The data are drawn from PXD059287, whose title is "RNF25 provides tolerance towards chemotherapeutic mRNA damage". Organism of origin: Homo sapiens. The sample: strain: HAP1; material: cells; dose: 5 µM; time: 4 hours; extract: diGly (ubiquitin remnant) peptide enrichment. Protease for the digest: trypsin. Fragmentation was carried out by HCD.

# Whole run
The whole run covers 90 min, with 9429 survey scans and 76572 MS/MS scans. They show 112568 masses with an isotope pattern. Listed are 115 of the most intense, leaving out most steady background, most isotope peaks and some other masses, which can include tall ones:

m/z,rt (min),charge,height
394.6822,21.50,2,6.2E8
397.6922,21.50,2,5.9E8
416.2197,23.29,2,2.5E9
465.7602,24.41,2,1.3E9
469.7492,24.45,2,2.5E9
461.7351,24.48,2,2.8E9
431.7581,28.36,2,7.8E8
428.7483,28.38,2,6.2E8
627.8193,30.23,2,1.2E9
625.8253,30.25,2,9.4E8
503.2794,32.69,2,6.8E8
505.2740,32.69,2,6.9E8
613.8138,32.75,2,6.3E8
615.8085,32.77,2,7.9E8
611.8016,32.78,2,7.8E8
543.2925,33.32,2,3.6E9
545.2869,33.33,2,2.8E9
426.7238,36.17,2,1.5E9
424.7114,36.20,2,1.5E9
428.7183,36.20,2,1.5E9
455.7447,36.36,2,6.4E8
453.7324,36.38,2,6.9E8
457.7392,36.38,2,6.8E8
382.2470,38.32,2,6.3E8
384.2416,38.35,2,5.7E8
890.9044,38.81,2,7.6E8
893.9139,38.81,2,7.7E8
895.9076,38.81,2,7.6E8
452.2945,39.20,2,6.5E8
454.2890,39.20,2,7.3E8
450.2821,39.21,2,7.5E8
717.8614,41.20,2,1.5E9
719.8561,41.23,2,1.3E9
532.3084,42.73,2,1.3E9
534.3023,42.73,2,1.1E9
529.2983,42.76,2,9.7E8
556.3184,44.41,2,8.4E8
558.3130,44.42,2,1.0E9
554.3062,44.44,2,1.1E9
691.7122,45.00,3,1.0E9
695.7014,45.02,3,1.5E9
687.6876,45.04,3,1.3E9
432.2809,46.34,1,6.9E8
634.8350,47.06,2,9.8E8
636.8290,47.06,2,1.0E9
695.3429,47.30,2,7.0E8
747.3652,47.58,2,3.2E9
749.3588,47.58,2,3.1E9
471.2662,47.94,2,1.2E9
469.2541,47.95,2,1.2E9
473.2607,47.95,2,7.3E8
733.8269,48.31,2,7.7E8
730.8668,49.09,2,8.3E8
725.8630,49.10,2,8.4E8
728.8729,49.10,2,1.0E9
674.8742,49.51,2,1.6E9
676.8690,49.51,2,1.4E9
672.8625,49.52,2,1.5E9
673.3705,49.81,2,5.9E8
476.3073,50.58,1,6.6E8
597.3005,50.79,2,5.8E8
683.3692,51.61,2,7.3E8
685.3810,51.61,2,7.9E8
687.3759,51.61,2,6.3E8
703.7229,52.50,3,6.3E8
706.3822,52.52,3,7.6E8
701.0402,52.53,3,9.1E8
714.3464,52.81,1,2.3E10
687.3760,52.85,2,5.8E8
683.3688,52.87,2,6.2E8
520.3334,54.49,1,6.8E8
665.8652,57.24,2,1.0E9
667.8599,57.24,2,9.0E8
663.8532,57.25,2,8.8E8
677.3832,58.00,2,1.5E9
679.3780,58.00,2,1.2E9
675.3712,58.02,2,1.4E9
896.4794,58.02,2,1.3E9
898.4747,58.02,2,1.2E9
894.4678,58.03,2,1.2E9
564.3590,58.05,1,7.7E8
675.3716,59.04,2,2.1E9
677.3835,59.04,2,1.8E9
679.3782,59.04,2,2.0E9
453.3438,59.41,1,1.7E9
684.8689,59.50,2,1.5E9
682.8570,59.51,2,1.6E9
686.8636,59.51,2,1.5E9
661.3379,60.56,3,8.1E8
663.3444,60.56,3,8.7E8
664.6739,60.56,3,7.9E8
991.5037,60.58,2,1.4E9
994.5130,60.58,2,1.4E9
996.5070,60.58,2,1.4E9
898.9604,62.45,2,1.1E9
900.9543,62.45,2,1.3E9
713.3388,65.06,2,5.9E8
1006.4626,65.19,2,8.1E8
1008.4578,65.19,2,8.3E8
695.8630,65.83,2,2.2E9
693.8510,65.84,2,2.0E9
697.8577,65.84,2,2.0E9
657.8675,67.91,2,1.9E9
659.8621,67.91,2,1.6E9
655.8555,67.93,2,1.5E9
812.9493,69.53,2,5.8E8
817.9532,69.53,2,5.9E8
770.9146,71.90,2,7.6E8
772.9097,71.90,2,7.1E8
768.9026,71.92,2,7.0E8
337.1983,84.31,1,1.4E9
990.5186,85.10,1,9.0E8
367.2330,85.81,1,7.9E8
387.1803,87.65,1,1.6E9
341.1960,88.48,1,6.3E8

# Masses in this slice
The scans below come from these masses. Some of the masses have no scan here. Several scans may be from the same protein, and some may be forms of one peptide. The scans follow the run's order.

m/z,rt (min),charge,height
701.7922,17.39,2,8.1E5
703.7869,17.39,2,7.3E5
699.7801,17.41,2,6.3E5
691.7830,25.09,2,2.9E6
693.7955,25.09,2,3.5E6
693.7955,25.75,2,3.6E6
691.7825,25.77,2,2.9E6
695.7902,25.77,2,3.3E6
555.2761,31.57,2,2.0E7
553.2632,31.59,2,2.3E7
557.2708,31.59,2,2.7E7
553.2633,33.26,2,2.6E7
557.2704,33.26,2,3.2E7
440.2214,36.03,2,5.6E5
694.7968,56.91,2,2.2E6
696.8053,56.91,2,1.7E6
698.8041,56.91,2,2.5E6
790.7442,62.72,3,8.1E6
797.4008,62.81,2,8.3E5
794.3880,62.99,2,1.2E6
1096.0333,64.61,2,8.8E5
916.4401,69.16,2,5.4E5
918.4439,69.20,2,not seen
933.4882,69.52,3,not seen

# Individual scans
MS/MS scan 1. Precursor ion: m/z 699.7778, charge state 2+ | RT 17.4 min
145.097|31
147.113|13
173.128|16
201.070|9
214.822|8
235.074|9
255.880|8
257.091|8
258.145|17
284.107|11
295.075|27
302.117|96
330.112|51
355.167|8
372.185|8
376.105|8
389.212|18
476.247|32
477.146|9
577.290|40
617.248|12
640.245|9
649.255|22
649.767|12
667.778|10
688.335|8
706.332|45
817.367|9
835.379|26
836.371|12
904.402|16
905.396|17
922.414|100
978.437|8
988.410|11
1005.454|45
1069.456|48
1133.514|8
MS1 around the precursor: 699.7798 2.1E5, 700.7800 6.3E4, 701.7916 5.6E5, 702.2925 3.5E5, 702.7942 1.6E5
First choice: TC[+125.0477]M[+15.9949]SEETSNQK
ID confidence: 0.90
Competing matches: n/a
Peak identities: y1 147.113, int M[+15.9949]S 235.074, y2-17 258.145, a2 302.117, b2 330.112, y3-17 372.185, y3 389.212, y4 476.247, b3 477.146, y5 577.290, y10-18^2+ 640.245, y10^2+ 649.255, parent-64^2+ 667.778, y6 706.332, y7-18 817.367, y7 835.379, y8-18 904.402, y8 922.414, y9-64 1005.454, y9 1069.456

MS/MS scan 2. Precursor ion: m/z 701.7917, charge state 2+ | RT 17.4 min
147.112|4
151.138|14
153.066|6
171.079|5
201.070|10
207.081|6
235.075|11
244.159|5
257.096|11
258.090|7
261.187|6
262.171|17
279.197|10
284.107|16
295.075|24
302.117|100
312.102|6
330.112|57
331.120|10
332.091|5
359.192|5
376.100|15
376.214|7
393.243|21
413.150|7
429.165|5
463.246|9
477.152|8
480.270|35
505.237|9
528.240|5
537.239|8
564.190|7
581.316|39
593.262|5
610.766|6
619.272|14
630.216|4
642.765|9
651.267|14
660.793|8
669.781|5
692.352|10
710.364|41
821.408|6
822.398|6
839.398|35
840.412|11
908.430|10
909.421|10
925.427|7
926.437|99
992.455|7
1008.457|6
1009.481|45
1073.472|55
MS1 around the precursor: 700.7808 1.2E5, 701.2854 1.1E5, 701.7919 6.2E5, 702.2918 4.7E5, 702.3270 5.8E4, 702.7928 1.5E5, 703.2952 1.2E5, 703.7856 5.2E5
Relative to scan 1, this peptide measures about 4.03 Da heavier. Shared peaks include that scan's b2 and b3. Moved by the same mass: scan 1's y1 to 151.138, y3 to 393.243, y4 to 480.270, y5 to 581.316, y6 to 710.364.
First choice: TC[+125.0477]M[+15.9949]SEETSNQK[+4.0251]
ID confidence: 0.90
Competing matches: n/a
Peak identities: y1 151.138, int M[+15.9949]S-28 207.081, int M[+15.9949]S 235.075, y2-18 261.187, y2-17 262.171, y2 279.197, a2 302.117, b2-18 312.102, b2 330.112, int C[+125.0477]M[+15.9949] 376.100, y3-17 376.214, y3 393.243, b3-64 413.150, y4-17 463.246, b3 477.152, y4 480.270, y9-64^2+ 505.237, y9-18^2+ 528.240, y9^2+ 537.239, y5 581.316, y10-64^2+ 619.272, y10-17^2+ 642.765, y10^2+ 651.267, y6-18 692.352, y6 710.364, y7 839.398, y8-18 908.430, y8-17 909.421, y8 926.437, y9-64 1009.481, y9 1073.472

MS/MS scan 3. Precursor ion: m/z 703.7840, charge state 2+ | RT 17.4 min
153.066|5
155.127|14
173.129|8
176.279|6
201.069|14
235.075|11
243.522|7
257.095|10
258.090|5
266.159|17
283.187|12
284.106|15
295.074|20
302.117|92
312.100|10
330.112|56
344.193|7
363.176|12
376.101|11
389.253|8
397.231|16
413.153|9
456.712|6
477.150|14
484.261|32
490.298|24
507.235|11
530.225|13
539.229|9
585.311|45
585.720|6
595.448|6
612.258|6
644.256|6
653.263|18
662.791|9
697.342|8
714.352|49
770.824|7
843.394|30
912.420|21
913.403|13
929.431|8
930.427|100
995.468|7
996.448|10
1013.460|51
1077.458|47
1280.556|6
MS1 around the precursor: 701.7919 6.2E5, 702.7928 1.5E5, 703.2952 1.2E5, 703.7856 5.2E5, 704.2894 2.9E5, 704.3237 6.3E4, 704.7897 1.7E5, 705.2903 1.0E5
Against scan 1, this peptide measures about 8.01 Da heavier. The peaks in common include scan 1's b2 and b3. Moved by the same mass: scan 1's y1 to 155.127, y3 to 397.231, y4 to 484.261, y5 to 585.311, y6 to 714.352.
First choice: TC[+125.0477]M[+15.9949]SEETSNQK[+8.0142]
ID confidence: 0.90
Competing matches: n/a
Peak identities: y1 155.127, int M[+15.9949]S 235.075, y2-17 266.159, y2 283.187, a2 302.117, b2-18 312.100, b2 330.112, int C[+125.0477]M[+15.9949] 376.101, y3 397.231, y8-18^2+ 456.712, b3 477.150, y4 484.261, y9-64^2+ 507.235, y9-18^2+ 530.225, y9^2+ 539.229, y5 585.311, y10-18^2+ 644.256, y10^2+ 653.263, y6 714.352, y7 843.394, y8-18 912.420, y8-17 913.403, y8 930.427, y9-64 1013.460, y9 1077.458

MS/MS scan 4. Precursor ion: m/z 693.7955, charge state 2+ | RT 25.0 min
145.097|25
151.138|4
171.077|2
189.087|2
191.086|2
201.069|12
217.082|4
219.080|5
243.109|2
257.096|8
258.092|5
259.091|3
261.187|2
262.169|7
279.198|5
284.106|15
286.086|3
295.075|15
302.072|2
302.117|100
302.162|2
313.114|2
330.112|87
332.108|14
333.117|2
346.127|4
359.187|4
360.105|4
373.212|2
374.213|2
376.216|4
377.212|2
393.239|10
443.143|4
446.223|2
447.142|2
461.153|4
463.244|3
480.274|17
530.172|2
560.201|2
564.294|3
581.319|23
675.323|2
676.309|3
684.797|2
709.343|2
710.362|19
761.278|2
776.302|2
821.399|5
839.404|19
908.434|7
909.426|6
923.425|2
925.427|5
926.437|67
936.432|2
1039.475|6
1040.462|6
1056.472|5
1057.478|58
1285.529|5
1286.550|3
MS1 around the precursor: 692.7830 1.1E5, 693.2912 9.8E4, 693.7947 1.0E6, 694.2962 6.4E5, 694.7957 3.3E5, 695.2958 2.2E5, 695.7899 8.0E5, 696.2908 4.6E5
Against scan 2, the neutral mass is about 15.99 Da lighter. Shared peaks include that scan's y1, y2, y3, y4, y5, y6, y7 and y8. Moved by the same mass: scan 2's b3 to 461.153, y9 to 1057.478.
First choice: TC[+125.0477]MSEETSNQK[+4.0251]
ID confidence: 0.90
Competing matches: n/a
Peak identities: y1 151.138, int TS-18 171.077, int TS 189.087, int MS-28 191.086, int MS-18 201.069, int SE 217.082, int MS 219.080, int NQ 243.109, int EE 259.091, y2-18 261.187, y2-17 262.169, y2 279.198, a2 302.117, b2 330.112, int C[+125.0477]M-28 332.108, int SEE 346.127, int C[+125.0477]M 360.105, y3-17 376.216, y3 393.239, b3-18 443.143, b3 461.153, y4-17 463.244, y4 480.274, b4-18 530.172, y5-17 564.294, y5 581.319, y6 710.362, y7-18 821.399, y7 839.404, y8-18 908.434, y8 926.437, y9-18 1039.475, y9 1057.478, y10 1285.529

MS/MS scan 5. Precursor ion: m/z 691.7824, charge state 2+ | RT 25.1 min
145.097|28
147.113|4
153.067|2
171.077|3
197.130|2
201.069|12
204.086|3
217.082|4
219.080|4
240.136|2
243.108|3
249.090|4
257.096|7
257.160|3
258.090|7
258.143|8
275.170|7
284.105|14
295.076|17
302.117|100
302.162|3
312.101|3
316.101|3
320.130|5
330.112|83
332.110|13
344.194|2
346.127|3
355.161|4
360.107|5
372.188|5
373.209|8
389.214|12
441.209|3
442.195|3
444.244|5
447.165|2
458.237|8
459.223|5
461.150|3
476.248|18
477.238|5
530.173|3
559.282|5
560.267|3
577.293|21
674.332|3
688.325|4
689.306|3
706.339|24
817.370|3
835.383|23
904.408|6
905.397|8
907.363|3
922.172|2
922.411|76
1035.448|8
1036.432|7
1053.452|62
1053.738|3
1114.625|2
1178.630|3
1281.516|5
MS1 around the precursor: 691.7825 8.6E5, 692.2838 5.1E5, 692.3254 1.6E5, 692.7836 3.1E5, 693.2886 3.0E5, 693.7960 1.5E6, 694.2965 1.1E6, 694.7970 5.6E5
Relative to scan 4, the neutral mass is about 4.03 Da lighter. The peaks in common include that scan's b2 and b3. Moved by the same mass: that scan's y1 to 147.113, y2 to 275.170, y3 to 389.214, y4 to 476.248, y5 to 577.293.
First choice: TC[+125.0477]MSEETSNQK
ID confidence: 0.90
Competing matches: n/a
Peak identities: y1 147.113, int MS-18 201.069, int SE 217.082, int MS 219.080, int NQ 243.108, y2-18 257.160, y2-17 258.143, y2 275.170, a2 302.117, b2-18 312.101, b2 330.112, int C[+125.0477]M-28 332.110, int SEE 346.127, int C[+125.0477]M 360.107, y3-17 372.188, y3 389.214, y4-18 458.237, y4-17 459.223, b3 461.150, y4 476.248, b4-18 530.173, y5-18 559.282, y5-17 560.267, y5 577.293, y6-18 688.325, y6-17 689.306, y6 706.339, y7-18 817.370, y7 835.383, y8-18 904.408, y8-17 905.397, y8 922.411, y9-18 1035.448, y9-17 1036.432, y9 1053.452, y10 1281.516

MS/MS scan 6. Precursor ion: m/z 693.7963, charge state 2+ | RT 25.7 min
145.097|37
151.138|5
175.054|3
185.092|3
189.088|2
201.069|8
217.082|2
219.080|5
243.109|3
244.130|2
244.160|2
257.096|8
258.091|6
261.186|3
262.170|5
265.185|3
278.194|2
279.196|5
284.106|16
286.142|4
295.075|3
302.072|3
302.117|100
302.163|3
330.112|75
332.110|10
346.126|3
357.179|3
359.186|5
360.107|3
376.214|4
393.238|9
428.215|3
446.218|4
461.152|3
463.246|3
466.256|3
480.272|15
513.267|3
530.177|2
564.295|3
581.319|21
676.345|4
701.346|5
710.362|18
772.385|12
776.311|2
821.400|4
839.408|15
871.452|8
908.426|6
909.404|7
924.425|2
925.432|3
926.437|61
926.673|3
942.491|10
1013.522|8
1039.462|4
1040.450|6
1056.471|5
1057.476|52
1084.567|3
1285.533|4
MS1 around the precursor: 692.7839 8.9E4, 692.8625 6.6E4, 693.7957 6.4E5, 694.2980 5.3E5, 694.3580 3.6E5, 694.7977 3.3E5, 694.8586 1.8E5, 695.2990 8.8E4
Same precursor as scan 4. The peaks in common include that scan's y3, y4, y5, y6, y7, y8, y9 and y10.
First choice: TC[+125.0477]MSEETSNQK[+4.0251]
ID confidence: 0.90
Competing matches: n/a
Peak identities: y1 151.138, int TS 189.088, int MS-18 201.069, int SE 217.082, int MS 219.080, int NQ 243.109, y2-18 261.186, y2-17 262.170, y2 279.196, a2 302.117, b2 330.112, int C[+125.0477]M-28 332.110, int SEE 346.126, int C[+125.0477]M 360.107, y3-17 376.214, y3 393.238, b3 461.152, y4-17 463.246, y4 480.272, b4-18 530.177, y5-17 564.295, y5 581.319, y6 710.362, y7-18 821.400, y7 839.408, y8-18 908.426, y8-17 909.404, y8 926.437, y9-18 1039.462, y9-17 1040.450, y9 1057.476, y10 1285.533

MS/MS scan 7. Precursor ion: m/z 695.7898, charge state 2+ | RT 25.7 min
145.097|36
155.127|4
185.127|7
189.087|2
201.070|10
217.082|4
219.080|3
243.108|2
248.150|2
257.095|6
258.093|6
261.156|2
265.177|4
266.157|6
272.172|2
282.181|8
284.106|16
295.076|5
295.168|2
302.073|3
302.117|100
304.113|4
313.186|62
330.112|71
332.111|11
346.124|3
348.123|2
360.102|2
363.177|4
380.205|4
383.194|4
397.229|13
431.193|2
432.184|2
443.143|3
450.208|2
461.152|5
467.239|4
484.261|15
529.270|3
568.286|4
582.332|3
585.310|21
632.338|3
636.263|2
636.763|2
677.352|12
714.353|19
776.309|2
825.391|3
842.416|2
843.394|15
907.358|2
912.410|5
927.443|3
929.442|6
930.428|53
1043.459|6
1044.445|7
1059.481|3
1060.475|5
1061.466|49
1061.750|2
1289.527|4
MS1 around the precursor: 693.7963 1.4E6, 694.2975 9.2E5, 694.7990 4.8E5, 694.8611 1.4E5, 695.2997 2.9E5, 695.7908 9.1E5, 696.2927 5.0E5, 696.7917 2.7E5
Relative to scan 5, the neutral mass is about 8.01 Da heavier. Shared peaks include that scan's b2 and b3. Moved by the same mass: scan 5's y1 to 155.127, y3 to 397.229, y4 to 484.261, y5 to 585.310, y6 to 714.353.
First choice: TC[+125.0477]MSEETSNQK[+8.0142]
ID confidence: 0.90
Competing matches: n/a
Peak identities: y1 155.127, int TS 189.087, int MS-18 201.070, int SE 217.082, int MS 219.080, int NQ 243.108, y2-18 265.177, y2-17 266.157, a2 302.117, b2 330.112, int C[+125.0477]M-28 332.111, int SEE 346.124, int MSE 348.123, int C[+125.0477]M 360.102, y3-17 380.205, y3 397.229, b3-18 443.143, b3 461.152, y4-17 467.239, y4 484.261, y5-17 568.286, y5 585.310, y10-18^2+ 636.263, y10-18^2+ M+1 636.763, y6 714.353, y7-18 825.391, y7 843.394, y8-18 912.410, y8 930.428, y9-18 1043.459, y9-17 1044.445, y9 1061.466, y10 1289.527

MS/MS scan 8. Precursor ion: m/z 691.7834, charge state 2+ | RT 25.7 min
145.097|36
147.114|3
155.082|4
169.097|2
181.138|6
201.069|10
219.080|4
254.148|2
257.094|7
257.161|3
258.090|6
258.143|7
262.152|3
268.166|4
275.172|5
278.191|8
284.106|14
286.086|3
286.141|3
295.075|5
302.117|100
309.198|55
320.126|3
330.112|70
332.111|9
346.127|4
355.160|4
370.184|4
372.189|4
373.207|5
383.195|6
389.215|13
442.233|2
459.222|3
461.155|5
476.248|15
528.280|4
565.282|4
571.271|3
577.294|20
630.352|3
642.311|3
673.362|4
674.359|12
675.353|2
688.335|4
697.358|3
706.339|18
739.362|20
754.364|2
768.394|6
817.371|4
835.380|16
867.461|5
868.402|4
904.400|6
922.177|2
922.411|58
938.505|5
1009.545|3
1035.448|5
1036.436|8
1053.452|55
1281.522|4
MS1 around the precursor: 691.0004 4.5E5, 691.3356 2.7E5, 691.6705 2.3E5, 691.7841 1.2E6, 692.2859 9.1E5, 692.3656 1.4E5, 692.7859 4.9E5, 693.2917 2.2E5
Same precursor as scan 5. Shared peaks include that scan's y3, y4, y5, y6, y7, y8, y9 and y10.
First choice: TC[+125.0477]MSEETSNQK
ID confidence: 0.90
Competing matches: n/a
Peak identities: y1 147.114, int MS-18 201.069, int MS 219.080, y2-18 257.161, y2-17 258.143, y2 275.172, a2 302.117, b2 330.112, int SEE 346.127, y3-17 372.189, y3 389.215, y4-17 459.222, b3 461.155, y4 476.248, y5 577.294, y6 706.339, y7-18 817.371, y7 835.380, y8-18 904.400, y8 922.411, y9-18 1035.448, y9-17 1036.436, y9 1053.452, y10 1281.522

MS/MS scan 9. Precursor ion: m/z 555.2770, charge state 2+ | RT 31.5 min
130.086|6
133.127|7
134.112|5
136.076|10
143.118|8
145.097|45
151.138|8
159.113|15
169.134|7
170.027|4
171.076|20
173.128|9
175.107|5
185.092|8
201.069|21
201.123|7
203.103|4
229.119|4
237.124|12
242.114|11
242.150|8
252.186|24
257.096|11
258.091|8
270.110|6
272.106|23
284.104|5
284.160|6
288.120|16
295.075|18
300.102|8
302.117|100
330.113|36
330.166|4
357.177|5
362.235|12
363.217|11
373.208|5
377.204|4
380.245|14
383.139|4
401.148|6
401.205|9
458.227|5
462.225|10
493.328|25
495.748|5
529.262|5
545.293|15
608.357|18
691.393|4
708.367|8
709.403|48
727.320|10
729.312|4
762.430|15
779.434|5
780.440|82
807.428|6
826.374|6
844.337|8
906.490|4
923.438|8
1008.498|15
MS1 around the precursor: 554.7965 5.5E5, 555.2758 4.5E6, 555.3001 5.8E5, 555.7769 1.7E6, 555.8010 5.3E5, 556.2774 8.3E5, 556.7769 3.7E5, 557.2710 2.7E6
First choice: TC[+125.0477]ATDLQTK[+4.0251]
ID confidence: 0.90
Competing matches: n/a
Peak identities: y1-18 133.127, y1-17 134.112, y1 151.138, int DL-28 201.123, int DL 229.119, int LQ 242.150, y2 252.186, int ATD-18 270.110, int C[+125.0477]A-28 272.106, int ATD 288.120, int C[+125.0477]A 300.102, a2 302.117, b2 330.113, int TDL 330.166, int DLQ 357.177, y3-18 362.235, y3-17 363.217, y3 380.245, b3-18 383.139, b3 401.148, int ATDL 401.205, int TDLQ 458.227, y4 493.328, y8-18^2+ 495.748, y5 608.357, y6-18 691.393, y6 709.403, y7-18 762.430, y7 780.440, y8 1008.498

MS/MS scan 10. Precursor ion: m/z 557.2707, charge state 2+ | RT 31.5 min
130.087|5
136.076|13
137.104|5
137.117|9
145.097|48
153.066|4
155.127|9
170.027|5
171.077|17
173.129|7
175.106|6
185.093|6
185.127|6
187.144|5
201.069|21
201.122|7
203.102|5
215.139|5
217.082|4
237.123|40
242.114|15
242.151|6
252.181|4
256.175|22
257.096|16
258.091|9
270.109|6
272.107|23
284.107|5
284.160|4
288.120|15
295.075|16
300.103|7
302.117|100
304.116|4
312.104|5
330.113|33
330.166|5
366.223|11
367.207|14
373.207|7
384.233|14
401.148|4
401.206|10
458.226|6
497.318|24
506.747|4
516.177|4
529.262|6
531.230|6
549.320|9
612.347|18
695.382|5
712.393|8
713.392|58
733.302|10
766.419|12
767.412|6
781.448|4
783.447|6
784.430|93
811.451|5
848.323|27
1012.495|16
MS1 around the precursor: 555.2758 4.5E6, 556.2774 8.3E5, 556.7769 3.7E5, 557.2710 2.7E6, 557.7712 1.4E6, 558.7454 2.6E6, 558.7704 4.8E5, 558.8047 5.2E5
Compared with scan 9, this peptide measures about 3.99 Da heavier. Shared peaks include that scan's b2 and b3. Shifted by that mass: scan 9's y1 to 155.127, y2 to 256.175, y3 to 384.233, y4 to 497.318, y5 to 612.347.
First choice: TC[+125.0477]ATDLQTK[+8.0142]
ID confidence: 0.90
Competing matches: n/a
Peak identities: y1-18 137.117, y1 155.127, int TD 217.082, int LQ 242.151, y2 256.175, int ATD-18 270.109, int C[+125.0477]A-28 272.107, int ATD 288.120, int C[+125.0477]A 300.103, a2 302.117, b2-18 312.104, b2 330.113, int TDL 330.166, y3-18 366.223, y3-17 367.207, y3 384.233, b3 401.148, int ATDL 401.206, int TDLQ 458.226, y4 497.318, y8^2+ 506.747, int C[+125.0477]ATD 516.177, y5 612.347, y6-18 695.382, y6 713.392, y7-18 766.419, y7 784.430, y8 1012.495

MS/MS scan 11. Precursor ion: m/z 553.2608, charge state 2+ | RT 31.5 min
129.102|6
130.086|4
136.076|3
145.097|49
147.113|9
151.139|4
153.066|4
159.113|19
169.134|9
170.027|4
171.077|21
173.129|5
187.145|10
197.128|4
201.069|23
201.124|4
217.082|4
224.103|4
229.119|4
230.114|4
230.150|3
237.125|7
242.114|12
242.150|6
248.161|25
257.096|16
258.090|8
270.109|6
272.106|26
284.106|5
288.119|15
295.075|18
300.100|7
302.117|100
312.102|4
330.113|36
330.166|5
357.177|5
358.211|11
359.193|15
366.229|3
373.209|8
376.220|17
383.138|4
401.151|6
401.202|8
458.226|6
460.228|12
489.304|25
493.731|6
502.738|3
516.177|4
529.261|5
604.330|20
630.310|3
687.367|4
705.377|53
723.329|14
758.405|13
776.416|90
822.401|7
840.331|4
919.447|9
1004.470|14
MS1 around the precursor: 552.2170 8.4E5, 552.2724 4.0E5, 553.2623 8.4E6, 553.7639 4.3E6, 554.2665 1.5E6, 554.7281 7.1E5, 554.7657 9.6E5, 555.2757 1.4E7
Compared with scan 9, this peptide measures about 4.03 Da lighter. The peaks in common include that scan's b2 and b3. Moved by the same mass: scan 9's y2 to 248.161, y3 to 376.220, y4 to 489.304, y5 to 604.330, y6 to 705.377.
First choice: TC[+125.0477]ATDLQTK
ID confidence: 0.90
Competing matches: n/a
Peak identities: y1-18 129.102, y1-17 130.086, y1 147.113, int DL-28 201.124, int TD 217.082, int DL 229.119, int QT 230.114, y2-18 230.150, int LQ 242.150, y2 248.161, int ATD-18 270.109, int C[+125.0477]A-28 272.106, int ATD 288.119, int C[+125.0477]A 300.100, a2 302.117, b2-18 312.102, b2 330.113, int TDL 330.166, int DLQ 357.177, y3-18 358.211, y3-17 359.193, y3 376.220, b3-18 383.138, b3 401.151, int ATDL 401.202, int TDLQ 458.226, y4 489.304, y8-18^2+ 493.731, y8^2+ 502.738, int C[+125.0477]ATD 516.177, y5 604.330, y6-18 687.367, y6 705.377, y7-18 758.405, y7 776.416, y8 1004.470

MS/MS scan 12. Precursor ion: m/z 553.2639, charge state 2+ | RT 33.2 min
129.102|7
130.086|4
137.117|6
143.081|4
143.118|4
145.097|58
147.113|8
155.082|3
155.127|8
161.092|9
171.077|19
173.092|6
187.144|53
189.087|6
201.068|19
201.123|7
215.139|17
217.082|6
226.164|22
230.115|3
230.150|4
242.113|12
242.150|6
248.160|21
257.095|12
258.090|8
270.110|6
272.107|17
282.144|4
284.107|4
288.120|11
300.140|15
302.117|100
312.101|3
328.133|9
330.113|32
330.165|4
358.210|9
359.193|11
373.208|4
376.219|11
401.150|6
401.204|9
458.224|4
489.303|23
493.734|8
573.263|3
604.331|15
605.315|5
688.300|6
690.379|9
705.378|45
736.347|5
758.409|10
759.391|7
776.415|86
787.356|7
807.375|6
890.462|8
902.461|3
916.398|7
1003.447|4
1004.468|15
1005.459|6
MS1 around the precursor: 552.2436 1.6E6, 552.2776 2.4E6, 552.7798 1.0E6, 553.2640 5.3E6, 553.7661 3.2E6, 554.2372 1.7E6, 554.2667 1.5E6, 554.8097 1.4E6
The same precursor as scan 11, but 2 min later. Shared peaks include scan 11's y1, y2, y3, y4, y5, y6, y7 and y8.
First choice: TC[+125.0477]ATDLQTK
ID confidence: 0.90
Competing matches: n/a
Peak identities: y1-18 129.102, y1-17 130.086, int AT-28 145.097, y1 147.113, int AT-18 155.082, int AT 173.092, int TD-28 189.087, int TD 217.082, int QT 230.115, y2-18 230.150, int LQ 242.150, y2 248.160, int ATD-18 270.110, int ATD 288.120, a2 302.117, b2-18 312.101, b2 330.113, int TDL 330.165, y3-18 358.210, y3-17 359.193, y3 376.219, b3 401.150, int ATDL 401.204, int TDLQ 458.224, y4 489.303, y8-18^2+ 493.734, y5 604.331, y6 705.378, y7-18 758.409, y7-17 759.391, y7 776.415, y8 1004.468

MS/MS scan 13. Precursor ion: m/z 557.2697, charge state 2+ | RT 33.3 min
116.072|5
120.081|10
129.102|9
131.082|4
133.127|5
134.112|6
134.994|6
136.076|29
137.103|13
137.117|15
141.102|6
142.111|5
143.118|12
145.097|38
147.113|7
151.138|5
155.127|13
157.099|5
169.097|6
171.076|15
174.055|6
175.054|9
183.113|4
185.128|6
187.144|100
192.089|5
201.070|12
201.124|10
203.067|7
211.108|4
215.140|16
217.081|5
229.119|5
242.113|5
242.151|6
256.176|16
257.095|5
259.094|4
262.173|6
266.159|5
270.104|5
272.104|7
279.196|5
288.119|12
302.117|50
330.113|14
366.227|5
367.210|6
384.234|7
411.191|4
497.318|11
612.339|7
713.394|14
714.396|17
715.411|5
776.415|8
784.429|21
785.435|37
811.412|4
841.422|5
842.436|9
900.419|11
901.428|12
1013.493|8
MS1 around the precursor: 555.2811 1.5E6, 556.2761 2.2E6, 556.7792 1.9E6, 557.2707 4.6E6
Same precursor as scan 10, but 2 min later. The peaks in common include scan 10's b2, y1, y2, y3, y4, y6 and y7.
First choice: TC[+125.0477]ATDLQTK[+8.0142]
ID confidence: 0.90
Competing matches: n/a
Peak identities: y1-18 137.117, y1 155.127, y2 256.176, int ATD 288.119, a2 302.117, b2 330.113, y3-18 366.227, y3-17 367.210, y3 384.234, y4 497.318, y6 713.394, y7 784.429

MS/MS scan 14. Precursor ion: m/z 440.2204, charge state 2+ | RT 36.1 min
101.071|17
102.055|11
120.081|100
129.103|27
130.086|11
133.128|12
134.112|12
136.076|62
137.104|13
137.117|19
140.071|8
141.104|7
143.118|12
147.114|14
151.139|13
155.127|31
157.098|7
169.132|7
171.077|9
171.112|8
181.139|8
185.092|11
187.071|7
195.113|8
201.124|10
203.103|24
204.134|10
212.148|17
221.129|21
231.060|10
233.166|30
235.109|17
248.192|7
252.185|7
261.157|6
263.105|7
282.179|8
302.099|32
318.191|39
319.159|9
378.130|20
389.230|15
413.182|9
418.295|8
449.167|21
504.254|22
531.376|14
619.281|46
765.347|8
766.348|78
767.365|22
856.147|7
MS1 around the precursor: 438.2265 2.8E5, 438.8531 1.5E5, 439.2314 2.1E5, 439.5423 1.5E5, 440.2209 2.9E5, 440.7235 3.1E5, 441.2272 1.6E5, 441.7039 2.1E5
First choice: IFDDAYK(+8)
ID confidence: 0.99
Competing matches: n/a
Peak identities: immonium F 120.081, immonium Y 136.076, y1-18 137.117, y1 155.127, int DA 187.071, int DD 231.060, a2 233.166, int AY 235.109, b2 261.157, int DDA 302.099, y2 318.191, int FDD 378.130, y3 389.230, int FDDA 449.167, y4 504.254, y5 619.281, y6 766.348

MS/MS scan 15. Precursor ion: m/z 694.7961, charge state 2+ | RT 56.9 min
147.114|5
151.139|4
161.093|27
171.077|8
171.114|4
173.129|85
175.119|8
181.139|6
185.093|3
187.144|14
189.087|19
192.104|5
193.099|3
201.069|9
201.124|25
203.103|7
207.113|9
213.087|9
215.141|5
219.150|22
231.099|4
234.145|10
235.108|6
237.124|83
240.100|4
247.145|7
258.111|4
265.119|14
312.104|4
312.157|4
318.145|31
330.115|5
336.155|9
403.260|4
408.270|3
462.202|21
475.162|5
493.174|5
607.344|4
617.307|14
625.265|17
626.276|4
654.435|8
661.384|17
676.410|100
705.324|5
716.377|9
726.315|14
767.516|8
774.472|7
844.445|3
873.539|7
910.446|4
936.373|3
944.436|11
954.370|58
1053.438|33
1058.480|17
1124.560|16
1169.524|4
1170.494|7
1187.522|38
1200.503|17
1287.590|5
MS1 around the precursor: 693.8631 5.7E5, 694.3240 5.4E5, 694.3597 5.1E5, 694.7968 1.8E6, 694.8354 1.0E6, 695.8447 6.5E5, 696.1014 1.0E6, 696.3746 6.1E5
First choice: TSFVC[+125.0477]TYC[+125.0477]SK
ID confidence: 0.90
Competing matches: n/a
Peak identities: y1 147.114, a2 161.093, b2-18 171.077, b2 189.087, y2 234.145, b3-18 318.145, b3 336.155, y3 462.202, int C[+125.0477]TY-18 475.162, int C[+125.0477]TY 493.174, y4 625.265, y5 726.315, y6 954.370, y7 1053.438, y8 1200.503

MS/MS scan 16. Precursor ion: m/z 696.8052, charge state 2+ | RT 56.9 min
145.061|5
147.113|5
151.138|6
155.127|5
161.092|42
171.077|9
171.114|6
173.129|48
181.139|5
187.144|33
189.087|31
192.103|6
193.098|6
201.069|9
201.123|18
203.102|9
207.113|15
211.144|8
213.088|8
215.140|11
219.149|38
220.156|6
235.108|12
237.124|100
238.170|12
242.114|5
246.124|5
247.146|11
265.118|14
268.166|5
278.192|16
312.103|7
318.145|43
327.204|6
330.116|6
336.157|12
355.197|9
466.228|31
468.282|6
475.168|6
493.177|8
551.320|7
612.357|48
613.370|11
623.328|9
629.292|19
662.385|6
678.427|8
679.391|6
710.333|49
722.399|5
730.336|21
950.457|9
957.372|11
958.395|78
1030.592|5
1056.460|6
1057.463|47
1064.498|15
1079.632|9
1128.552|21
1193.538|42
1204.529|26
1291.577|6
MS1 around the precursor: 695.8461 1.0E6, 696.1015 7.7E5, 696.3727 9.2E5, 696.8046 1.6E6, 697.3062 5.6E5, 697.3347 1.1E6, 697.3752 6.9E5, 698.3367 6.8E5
Against scan 15, this peptide measures about 4.02 Da heavier. Shared peaks include scan 15's b2 and b3. Moved by the same mass: that scan's y2 to 238.170, y3 to 466.228, y4 to 629.292, y5 to 730.336, y6 to 958.395.
First choice: TSFVC[+125.0477]TYC[+125.0477]SK[+4.0251]
ID confidence: 0.90
Competing matches: n/a
Peak identities: y1 151.138, a2 161.092, b2-18 171.077, b2 189.087, y2-18 220.156, y2 238.170, b3-18 318.145, b3 336.157, y3 466.228, int C[+125.0477]TY-18 475.168, int C[+125.0477]TY 493.177, y4 629.292, y5 730.336, y6 958.395, y7 1057.463, y8 1204.529, y9 1291.577

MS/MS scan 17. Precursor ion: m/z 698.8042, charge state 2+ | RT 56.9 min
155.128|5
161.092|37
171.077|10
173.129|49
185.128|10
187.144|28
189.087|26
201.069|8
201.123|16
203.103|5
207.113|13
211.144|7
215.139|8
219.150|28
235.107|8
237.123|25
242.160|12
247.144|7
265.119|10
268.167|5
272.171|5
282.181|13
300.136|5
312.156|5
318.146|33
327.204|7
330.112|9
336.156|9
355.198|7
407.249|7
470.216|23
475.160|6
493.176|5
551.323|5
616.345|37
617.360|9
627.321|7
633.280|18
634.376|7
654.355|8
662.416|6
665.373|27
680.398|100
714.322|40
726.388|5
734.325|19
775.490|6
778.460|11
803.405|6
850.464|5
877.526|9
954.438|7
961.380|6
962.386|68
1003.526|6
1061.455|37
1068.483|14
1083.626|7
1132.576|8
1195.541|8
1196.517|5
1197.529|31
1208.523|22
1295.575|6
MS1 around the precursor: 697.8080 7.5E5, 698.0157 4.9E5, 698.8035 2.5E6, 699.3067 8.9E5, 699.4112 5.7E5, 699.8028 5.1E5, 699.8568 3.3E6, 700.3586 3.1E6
Compared with scan 15, the neutral mass is about 8.02 Da heavier. Recurring here: scan 15's b2 and b3. Moved by the same mass: that scan's y1 to 155.128, y2 to 242.160, y3 to 470.216, y4 to 633.280, y5 to 734.325.
First choice: TSFVC[+125.0477]TYC[+125.0477]SK[+8.0142]
ID confidence: 0.90
Competing matches: n/a
Peak identities: y1 155.128, a2 161.092, b2-18 171.077, b2 189.087, y2 242.160, b3-18 318.146, b3 336.156, y3 470.216, int C[+125.0477]TY 493.176, y4 633.280, y5 734.325, y6 962.386, y7 1061.455, y8 1208.523

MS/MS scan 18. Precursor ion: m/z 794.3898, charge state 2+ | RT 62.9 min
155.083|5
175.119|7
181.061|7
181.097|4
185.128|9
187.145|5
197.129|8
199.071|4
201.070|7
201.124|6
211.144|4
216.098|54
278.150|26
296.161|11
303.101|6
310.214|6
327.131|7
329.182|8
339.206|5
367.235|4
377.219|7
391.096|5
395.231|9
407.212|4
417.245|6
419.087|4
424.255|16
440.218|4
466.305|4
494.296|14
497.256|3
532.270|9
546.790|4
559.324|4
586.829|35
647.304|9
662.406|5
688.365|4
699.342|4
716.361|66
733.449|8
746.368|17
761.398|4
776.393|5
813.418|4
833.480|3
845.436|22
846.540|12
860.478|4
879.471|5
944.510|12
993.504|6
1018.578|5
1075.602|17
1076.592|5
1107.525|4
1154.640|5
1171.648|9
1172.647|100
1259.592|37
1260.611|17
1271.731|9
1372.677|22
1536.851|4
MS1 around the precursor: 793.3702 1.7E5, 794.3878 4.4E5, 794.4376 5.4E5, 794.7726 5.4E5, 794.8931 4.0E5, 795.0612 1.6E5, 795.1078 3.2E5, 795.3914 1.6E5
First choice: SQLSC[+125.0477]VVVDDIER
ID confidence: 0.90
Competing matches: n/a
Peak identities: y1 175.119, b2-17 199.071, b2 216.098, b3 329.182, y3 417.245, y4 532.270, y5 647.304, y6 746.368, y7 845.436, y8 944.510, y10 1259.592, y11 1372.677

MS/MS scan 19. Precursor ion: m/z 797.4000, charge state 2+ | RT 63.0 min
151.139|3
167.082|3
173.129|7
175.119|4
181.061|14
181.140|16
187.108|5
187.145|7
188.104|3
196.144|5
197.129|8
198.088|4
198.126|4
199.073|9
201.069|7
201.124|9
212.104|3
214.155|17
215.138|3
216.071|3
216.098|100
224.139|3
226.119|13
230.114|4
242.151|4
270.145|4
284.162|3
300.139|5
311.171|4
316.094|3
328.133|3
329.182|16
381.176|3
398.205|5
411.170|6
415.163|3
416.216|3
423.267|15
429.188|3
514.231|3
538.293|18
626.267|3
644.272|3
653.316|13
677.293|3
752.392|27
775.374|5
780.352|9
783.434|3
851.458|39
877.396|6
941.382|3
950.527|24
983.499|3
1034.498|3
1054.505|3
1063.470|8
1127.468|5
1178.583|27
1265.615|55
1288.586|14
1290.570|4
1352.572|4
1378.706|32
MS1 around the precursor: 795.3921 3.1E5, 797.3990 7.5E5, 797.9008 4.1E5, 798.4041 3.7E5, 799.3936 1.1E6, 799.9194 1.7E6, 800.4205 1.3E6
Against scan 18, this peptide measures about 6.02 Da heavier. The peaks in common include that scan's b2 and b3. Moved by the same mass: that scan's y1 to 181.140, y3 to 423.267, y4 to 538.293, y5 to 653.316, y6 to 752.392.
First choice: SQLSC[+125.0477]VVVDDIER[+6.0201]
ID confidence: 0.90
Competing matches: n/a
Peak identities: int LS-28 173.129, y1 181.140, a2 188.104, b2-18 198.088, b2-17 199.073, int LS 201.124, int QL-28 214.155, b2 216.098, int QL 242.151, int C[+125.0477]V-28 300.139, b3-18 311.171, int C[+125.0477]V 328.133, b3 329.182, b4-18 398.205, int SC[+125.0477]V 415.163, b4 416.216, y3 423.267, int SC[+125.0477]VV 514.231, y4 538.293, b5-18 626.267, b5 644.272, y5 653.316, y6 752.392, y7 851.458, y8 950.527, y9 1178.583, y10 1265.615, y11 1378.706

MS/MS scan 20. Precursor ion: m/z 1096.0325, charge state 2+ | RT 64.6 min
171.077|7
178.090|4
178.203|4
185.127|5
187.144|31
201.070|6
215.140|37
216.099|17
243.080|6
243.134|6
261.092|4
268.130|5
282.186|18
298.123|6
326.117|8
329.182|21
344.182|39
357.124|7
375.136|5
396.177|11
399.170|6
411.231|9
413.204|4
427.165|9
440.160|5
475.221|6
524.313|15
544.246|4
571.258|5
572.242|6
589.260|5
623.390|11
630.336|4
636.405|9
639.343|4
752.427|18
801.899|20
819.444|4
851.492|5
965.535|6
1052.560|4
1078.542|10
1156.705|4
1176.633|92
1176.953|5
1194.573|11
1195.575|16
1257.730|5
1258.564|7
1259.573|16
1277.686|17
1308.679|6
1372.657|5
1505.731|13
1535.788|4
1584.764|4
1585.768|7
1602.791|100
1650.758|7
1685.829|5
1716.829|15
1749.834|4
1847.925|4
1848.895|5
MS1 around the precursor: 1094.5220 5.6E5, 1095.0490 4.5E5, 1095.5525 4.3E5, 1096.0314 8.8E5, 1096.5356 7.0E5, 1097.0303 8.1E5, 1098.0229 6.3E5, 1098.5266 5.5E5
First choice: TLEMNPC[+125.0477]TPNNVEVLETR[+6.0201]
ID confidence: 0.90
Competing matches: n/a
Peak identities: a2 187.144, b2 215.140, int EM-18 243.080, int LE 243.134, int EM 261.092, y2 282.186, int PC[+125.0477]-28 298.123, int PC[+125.0477] 326.117, b3 344.182, int EMN-18 357.124, int EMN 375.136, y3 411.231, int PC[+125.0477]T 427.165, int NPC[+125.0477] 440.160, b4 475.221, y4 524.313, b5-18 571.258, b5-17 572.242, b5 589.260, y5 623.390, y11-18^2+ 630.336, y11^2+ 639.343, y6 752.427, y13^2+ 801.899, y7 851.492, y8 965.535, y10 1176.633, y11 1277.686, y12 1505.731, y13-18 1584.764, y13-17 1585.768, y13 1602.791, y14 1716.829

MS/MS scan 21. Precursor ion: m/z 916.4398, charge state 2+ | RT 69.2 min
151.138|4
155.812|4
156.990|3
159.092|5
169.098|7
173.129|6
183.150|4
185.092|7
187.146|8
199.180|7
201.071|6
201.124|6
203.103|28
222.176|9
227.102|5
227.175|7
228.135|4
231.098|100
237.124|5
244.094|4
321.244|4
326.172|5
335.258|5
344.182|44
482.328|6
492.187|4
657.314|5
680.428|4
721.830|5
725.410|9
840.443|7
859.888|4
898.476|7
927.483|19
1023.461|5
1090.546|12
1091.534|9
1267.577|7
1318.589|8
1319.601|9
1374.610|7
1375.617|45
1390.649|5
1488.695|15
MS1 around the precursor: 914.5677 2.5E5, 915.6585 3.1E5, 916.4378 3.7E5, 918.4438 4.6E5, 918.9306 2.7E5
First choice: TELLGC[+125.0477]YSDQDFLAK[+4.0251]
ID confidence: 0.90
Competing matches: n/a
Peak identities: y1 151.138, int LL-28 199.180, a2 203.103, y2 222.176, int LL 227.175, b2 231.098, int DQ 244.094, b3-18 326.172, y3 335.258, b3 344.182, y4 482.328, y6 725.410, y7 840.443, y8 927.483, y9 1090.546, y10 1318.589, y10 M+1 1319.601, y11 1375.617, y12 1488.695

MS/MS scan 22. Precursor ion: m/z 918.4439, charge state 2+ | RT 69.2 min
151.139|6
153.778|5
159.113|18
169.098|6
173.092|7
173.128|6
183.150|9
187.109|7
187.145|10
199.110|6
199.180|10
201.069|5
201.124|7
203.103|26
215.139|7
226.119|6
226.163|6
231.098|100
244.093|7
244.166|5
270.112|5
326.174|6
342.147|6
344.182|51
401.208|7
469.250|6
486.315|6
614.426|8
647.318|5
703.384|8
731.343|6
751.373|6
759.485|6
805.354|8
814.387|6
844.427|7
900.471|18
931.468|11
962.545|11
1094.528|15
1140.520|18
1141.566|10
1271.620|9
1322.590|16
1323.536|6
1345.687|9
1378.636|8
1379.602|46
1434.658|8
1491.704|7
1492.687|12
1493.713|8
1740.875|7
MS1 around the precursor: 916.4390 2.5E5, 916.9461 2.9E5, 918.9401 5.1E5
Against scan 21, this peptide measures about 4.01 Da heavier. Shared peaks include scan 21's b2 and b3. Moved by the same mass: scan 21's y10 to 1322.590, y11 to 1379.602, y12 to 1492.687.
First choice: TELLGC[+125.0477]YSDQDFLAK[+8.0142]
ID confidence: 0.90
Competing matches: n/a
Peak identities: a2 203.103, y2 226.163, b2 231.098, int DQ 244.093, b3-18 326.174, b3 344.182, y4 486.315, y7 844.427, y8 931.468, y9 1094.528, y10 1322.590, y11 1379.602, y12 1492.687

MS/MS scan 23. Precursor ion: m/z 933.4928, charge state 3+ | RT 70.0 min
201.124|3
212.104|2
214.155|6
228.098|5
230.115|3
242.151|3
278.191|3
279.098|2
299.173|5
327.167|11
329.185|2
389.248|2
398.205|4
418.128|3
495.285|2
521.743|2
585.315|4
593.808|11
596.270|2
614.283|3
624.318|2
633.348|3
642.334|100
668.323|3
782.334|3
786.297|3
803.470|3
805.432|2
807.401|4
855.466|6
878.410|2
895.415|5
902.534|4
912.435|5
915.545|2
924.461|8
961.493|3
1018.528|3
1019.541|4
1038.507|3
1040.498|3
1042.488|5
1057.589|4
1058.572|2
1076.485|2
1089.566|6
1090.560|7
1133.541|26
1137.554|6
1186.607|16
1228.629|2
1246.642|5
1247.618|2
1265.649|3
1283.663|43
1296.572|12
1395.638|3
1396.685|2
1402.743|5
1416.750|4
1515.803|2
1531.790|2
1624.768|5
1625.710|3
First choice: (ac)-ANVADTKLYDILGVPPGASENELK(gg)K
ID confidence: 0.98
Competing matches: n/a
Peak identities: b2 228.098, int YD 279.098, a3 299.173, b3 327.167, y2 389.248, b4 398.205, y10^2+ 593.808, b6-18 596.270, b6 614.283, y11^2+ 642.334, b8 855.466, y7 961.493, b9 1018.528, y9 1089.566, y9 M+1 1090.560, b10 1133.541, y10 1186.607, b11-18 1228.629, b11 1246.642, y11-18 1265.649, y11 1283.663, b13 1416.750, b14 1515.803

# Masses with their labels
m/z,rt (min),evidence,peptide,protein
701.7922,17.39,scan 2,TC[+125.0477]M[+15.9949]SEETSNQK[+4.0251],VEZF1
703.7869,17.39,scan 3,TC[+125.0477]M[+15.9949]SEETSNQK[+8.0142],VEZF1
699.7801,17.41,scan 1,TC[+125.0477]M[+15.9949]SEETSNQK,VEZF1
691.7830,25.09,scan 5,TC[+125.0477]MSEETSNQK,VEZF1
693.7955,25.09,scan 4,TC[+125.0477]MSEETSNQK[+4.0251],VEZF1
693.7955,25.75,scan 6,TC[+125.0477]MSEETSNQK[+4.0251],VEZF1
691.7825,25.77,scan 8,TC[+125.0477]MSEETSNQK,VEZF1
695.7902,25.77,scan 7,TC[+125.0477]MSEETSNQK[+8.0142],VEZF1
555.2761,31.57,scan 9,TC[+125.0477]ATDLQTK[+4.0251],BPNT1
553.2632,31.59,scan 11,TC[+125.0477]ATDLQTK,BPNT1
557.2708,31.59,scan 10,TC[+125.0477]ATDLQTK[+8.0142],BPNT1
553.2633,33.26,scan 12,TC[+125.0477]ATDLQTK,BPNT1
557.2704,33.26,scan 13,TC[+125.0477]ATDLQTK[+8.0142],BPNT1
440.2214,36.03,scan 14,IFDDAYK(+8),NSF
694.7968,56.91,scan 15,TSFVC[+125.0477]TYC[+125.0477]SK,VEZF1
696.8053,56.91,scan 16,TSFVC[+125.0477]TYC[+125.0477]SK[+4.0251],VEZF1
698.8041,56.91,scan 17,TSFVC[+125.0477]TYC[+125.0477]SK[+8.0142],VEZF1
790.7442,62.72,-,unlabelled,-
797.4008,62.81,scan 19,SQLSC[+125.0477]VVVDDIER[+6.0201],NSF
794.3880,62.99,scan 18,SQLSC[+125.0477]VVVDDIER,NSF
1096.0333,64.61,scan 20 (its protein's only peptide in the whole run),TLEMNPC[+125.0477]TPNNVEVLETR[+6.0201],LIFR (rests on one peptide)
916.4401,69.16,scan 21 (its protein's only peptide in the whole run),TELLGC[+125.0477]YSDQDFLAK[+4.0251],MIGA2 (rests on one peptide)
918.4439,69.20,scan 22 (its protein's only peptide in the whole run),TELLGC[+125.0477]YSDQDFLAK[+8.0142],MIGA2 (rests on one peptide)
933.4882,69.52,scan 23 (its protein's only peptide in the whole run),(ac)-ANVADTKLYDILGVPPGASENELK(gg)K,DNAJA2 (rests on one peptide)

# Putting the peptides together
- Scans 1, 2, 3, 4, 5, 6, 7, 8, 15, 16 and 17: 2 peptides of Vascular endothelial zinc finger 1 (VEZF1, Q14119). These scans cover residues 72-81 and 326-336 of its 521 residues.
- Scans 14, 18 and 19: 2 peptides of Vesicle-fusing ATPase (NSF, P46459). These scans cover residues 588-607 of its 744 residues.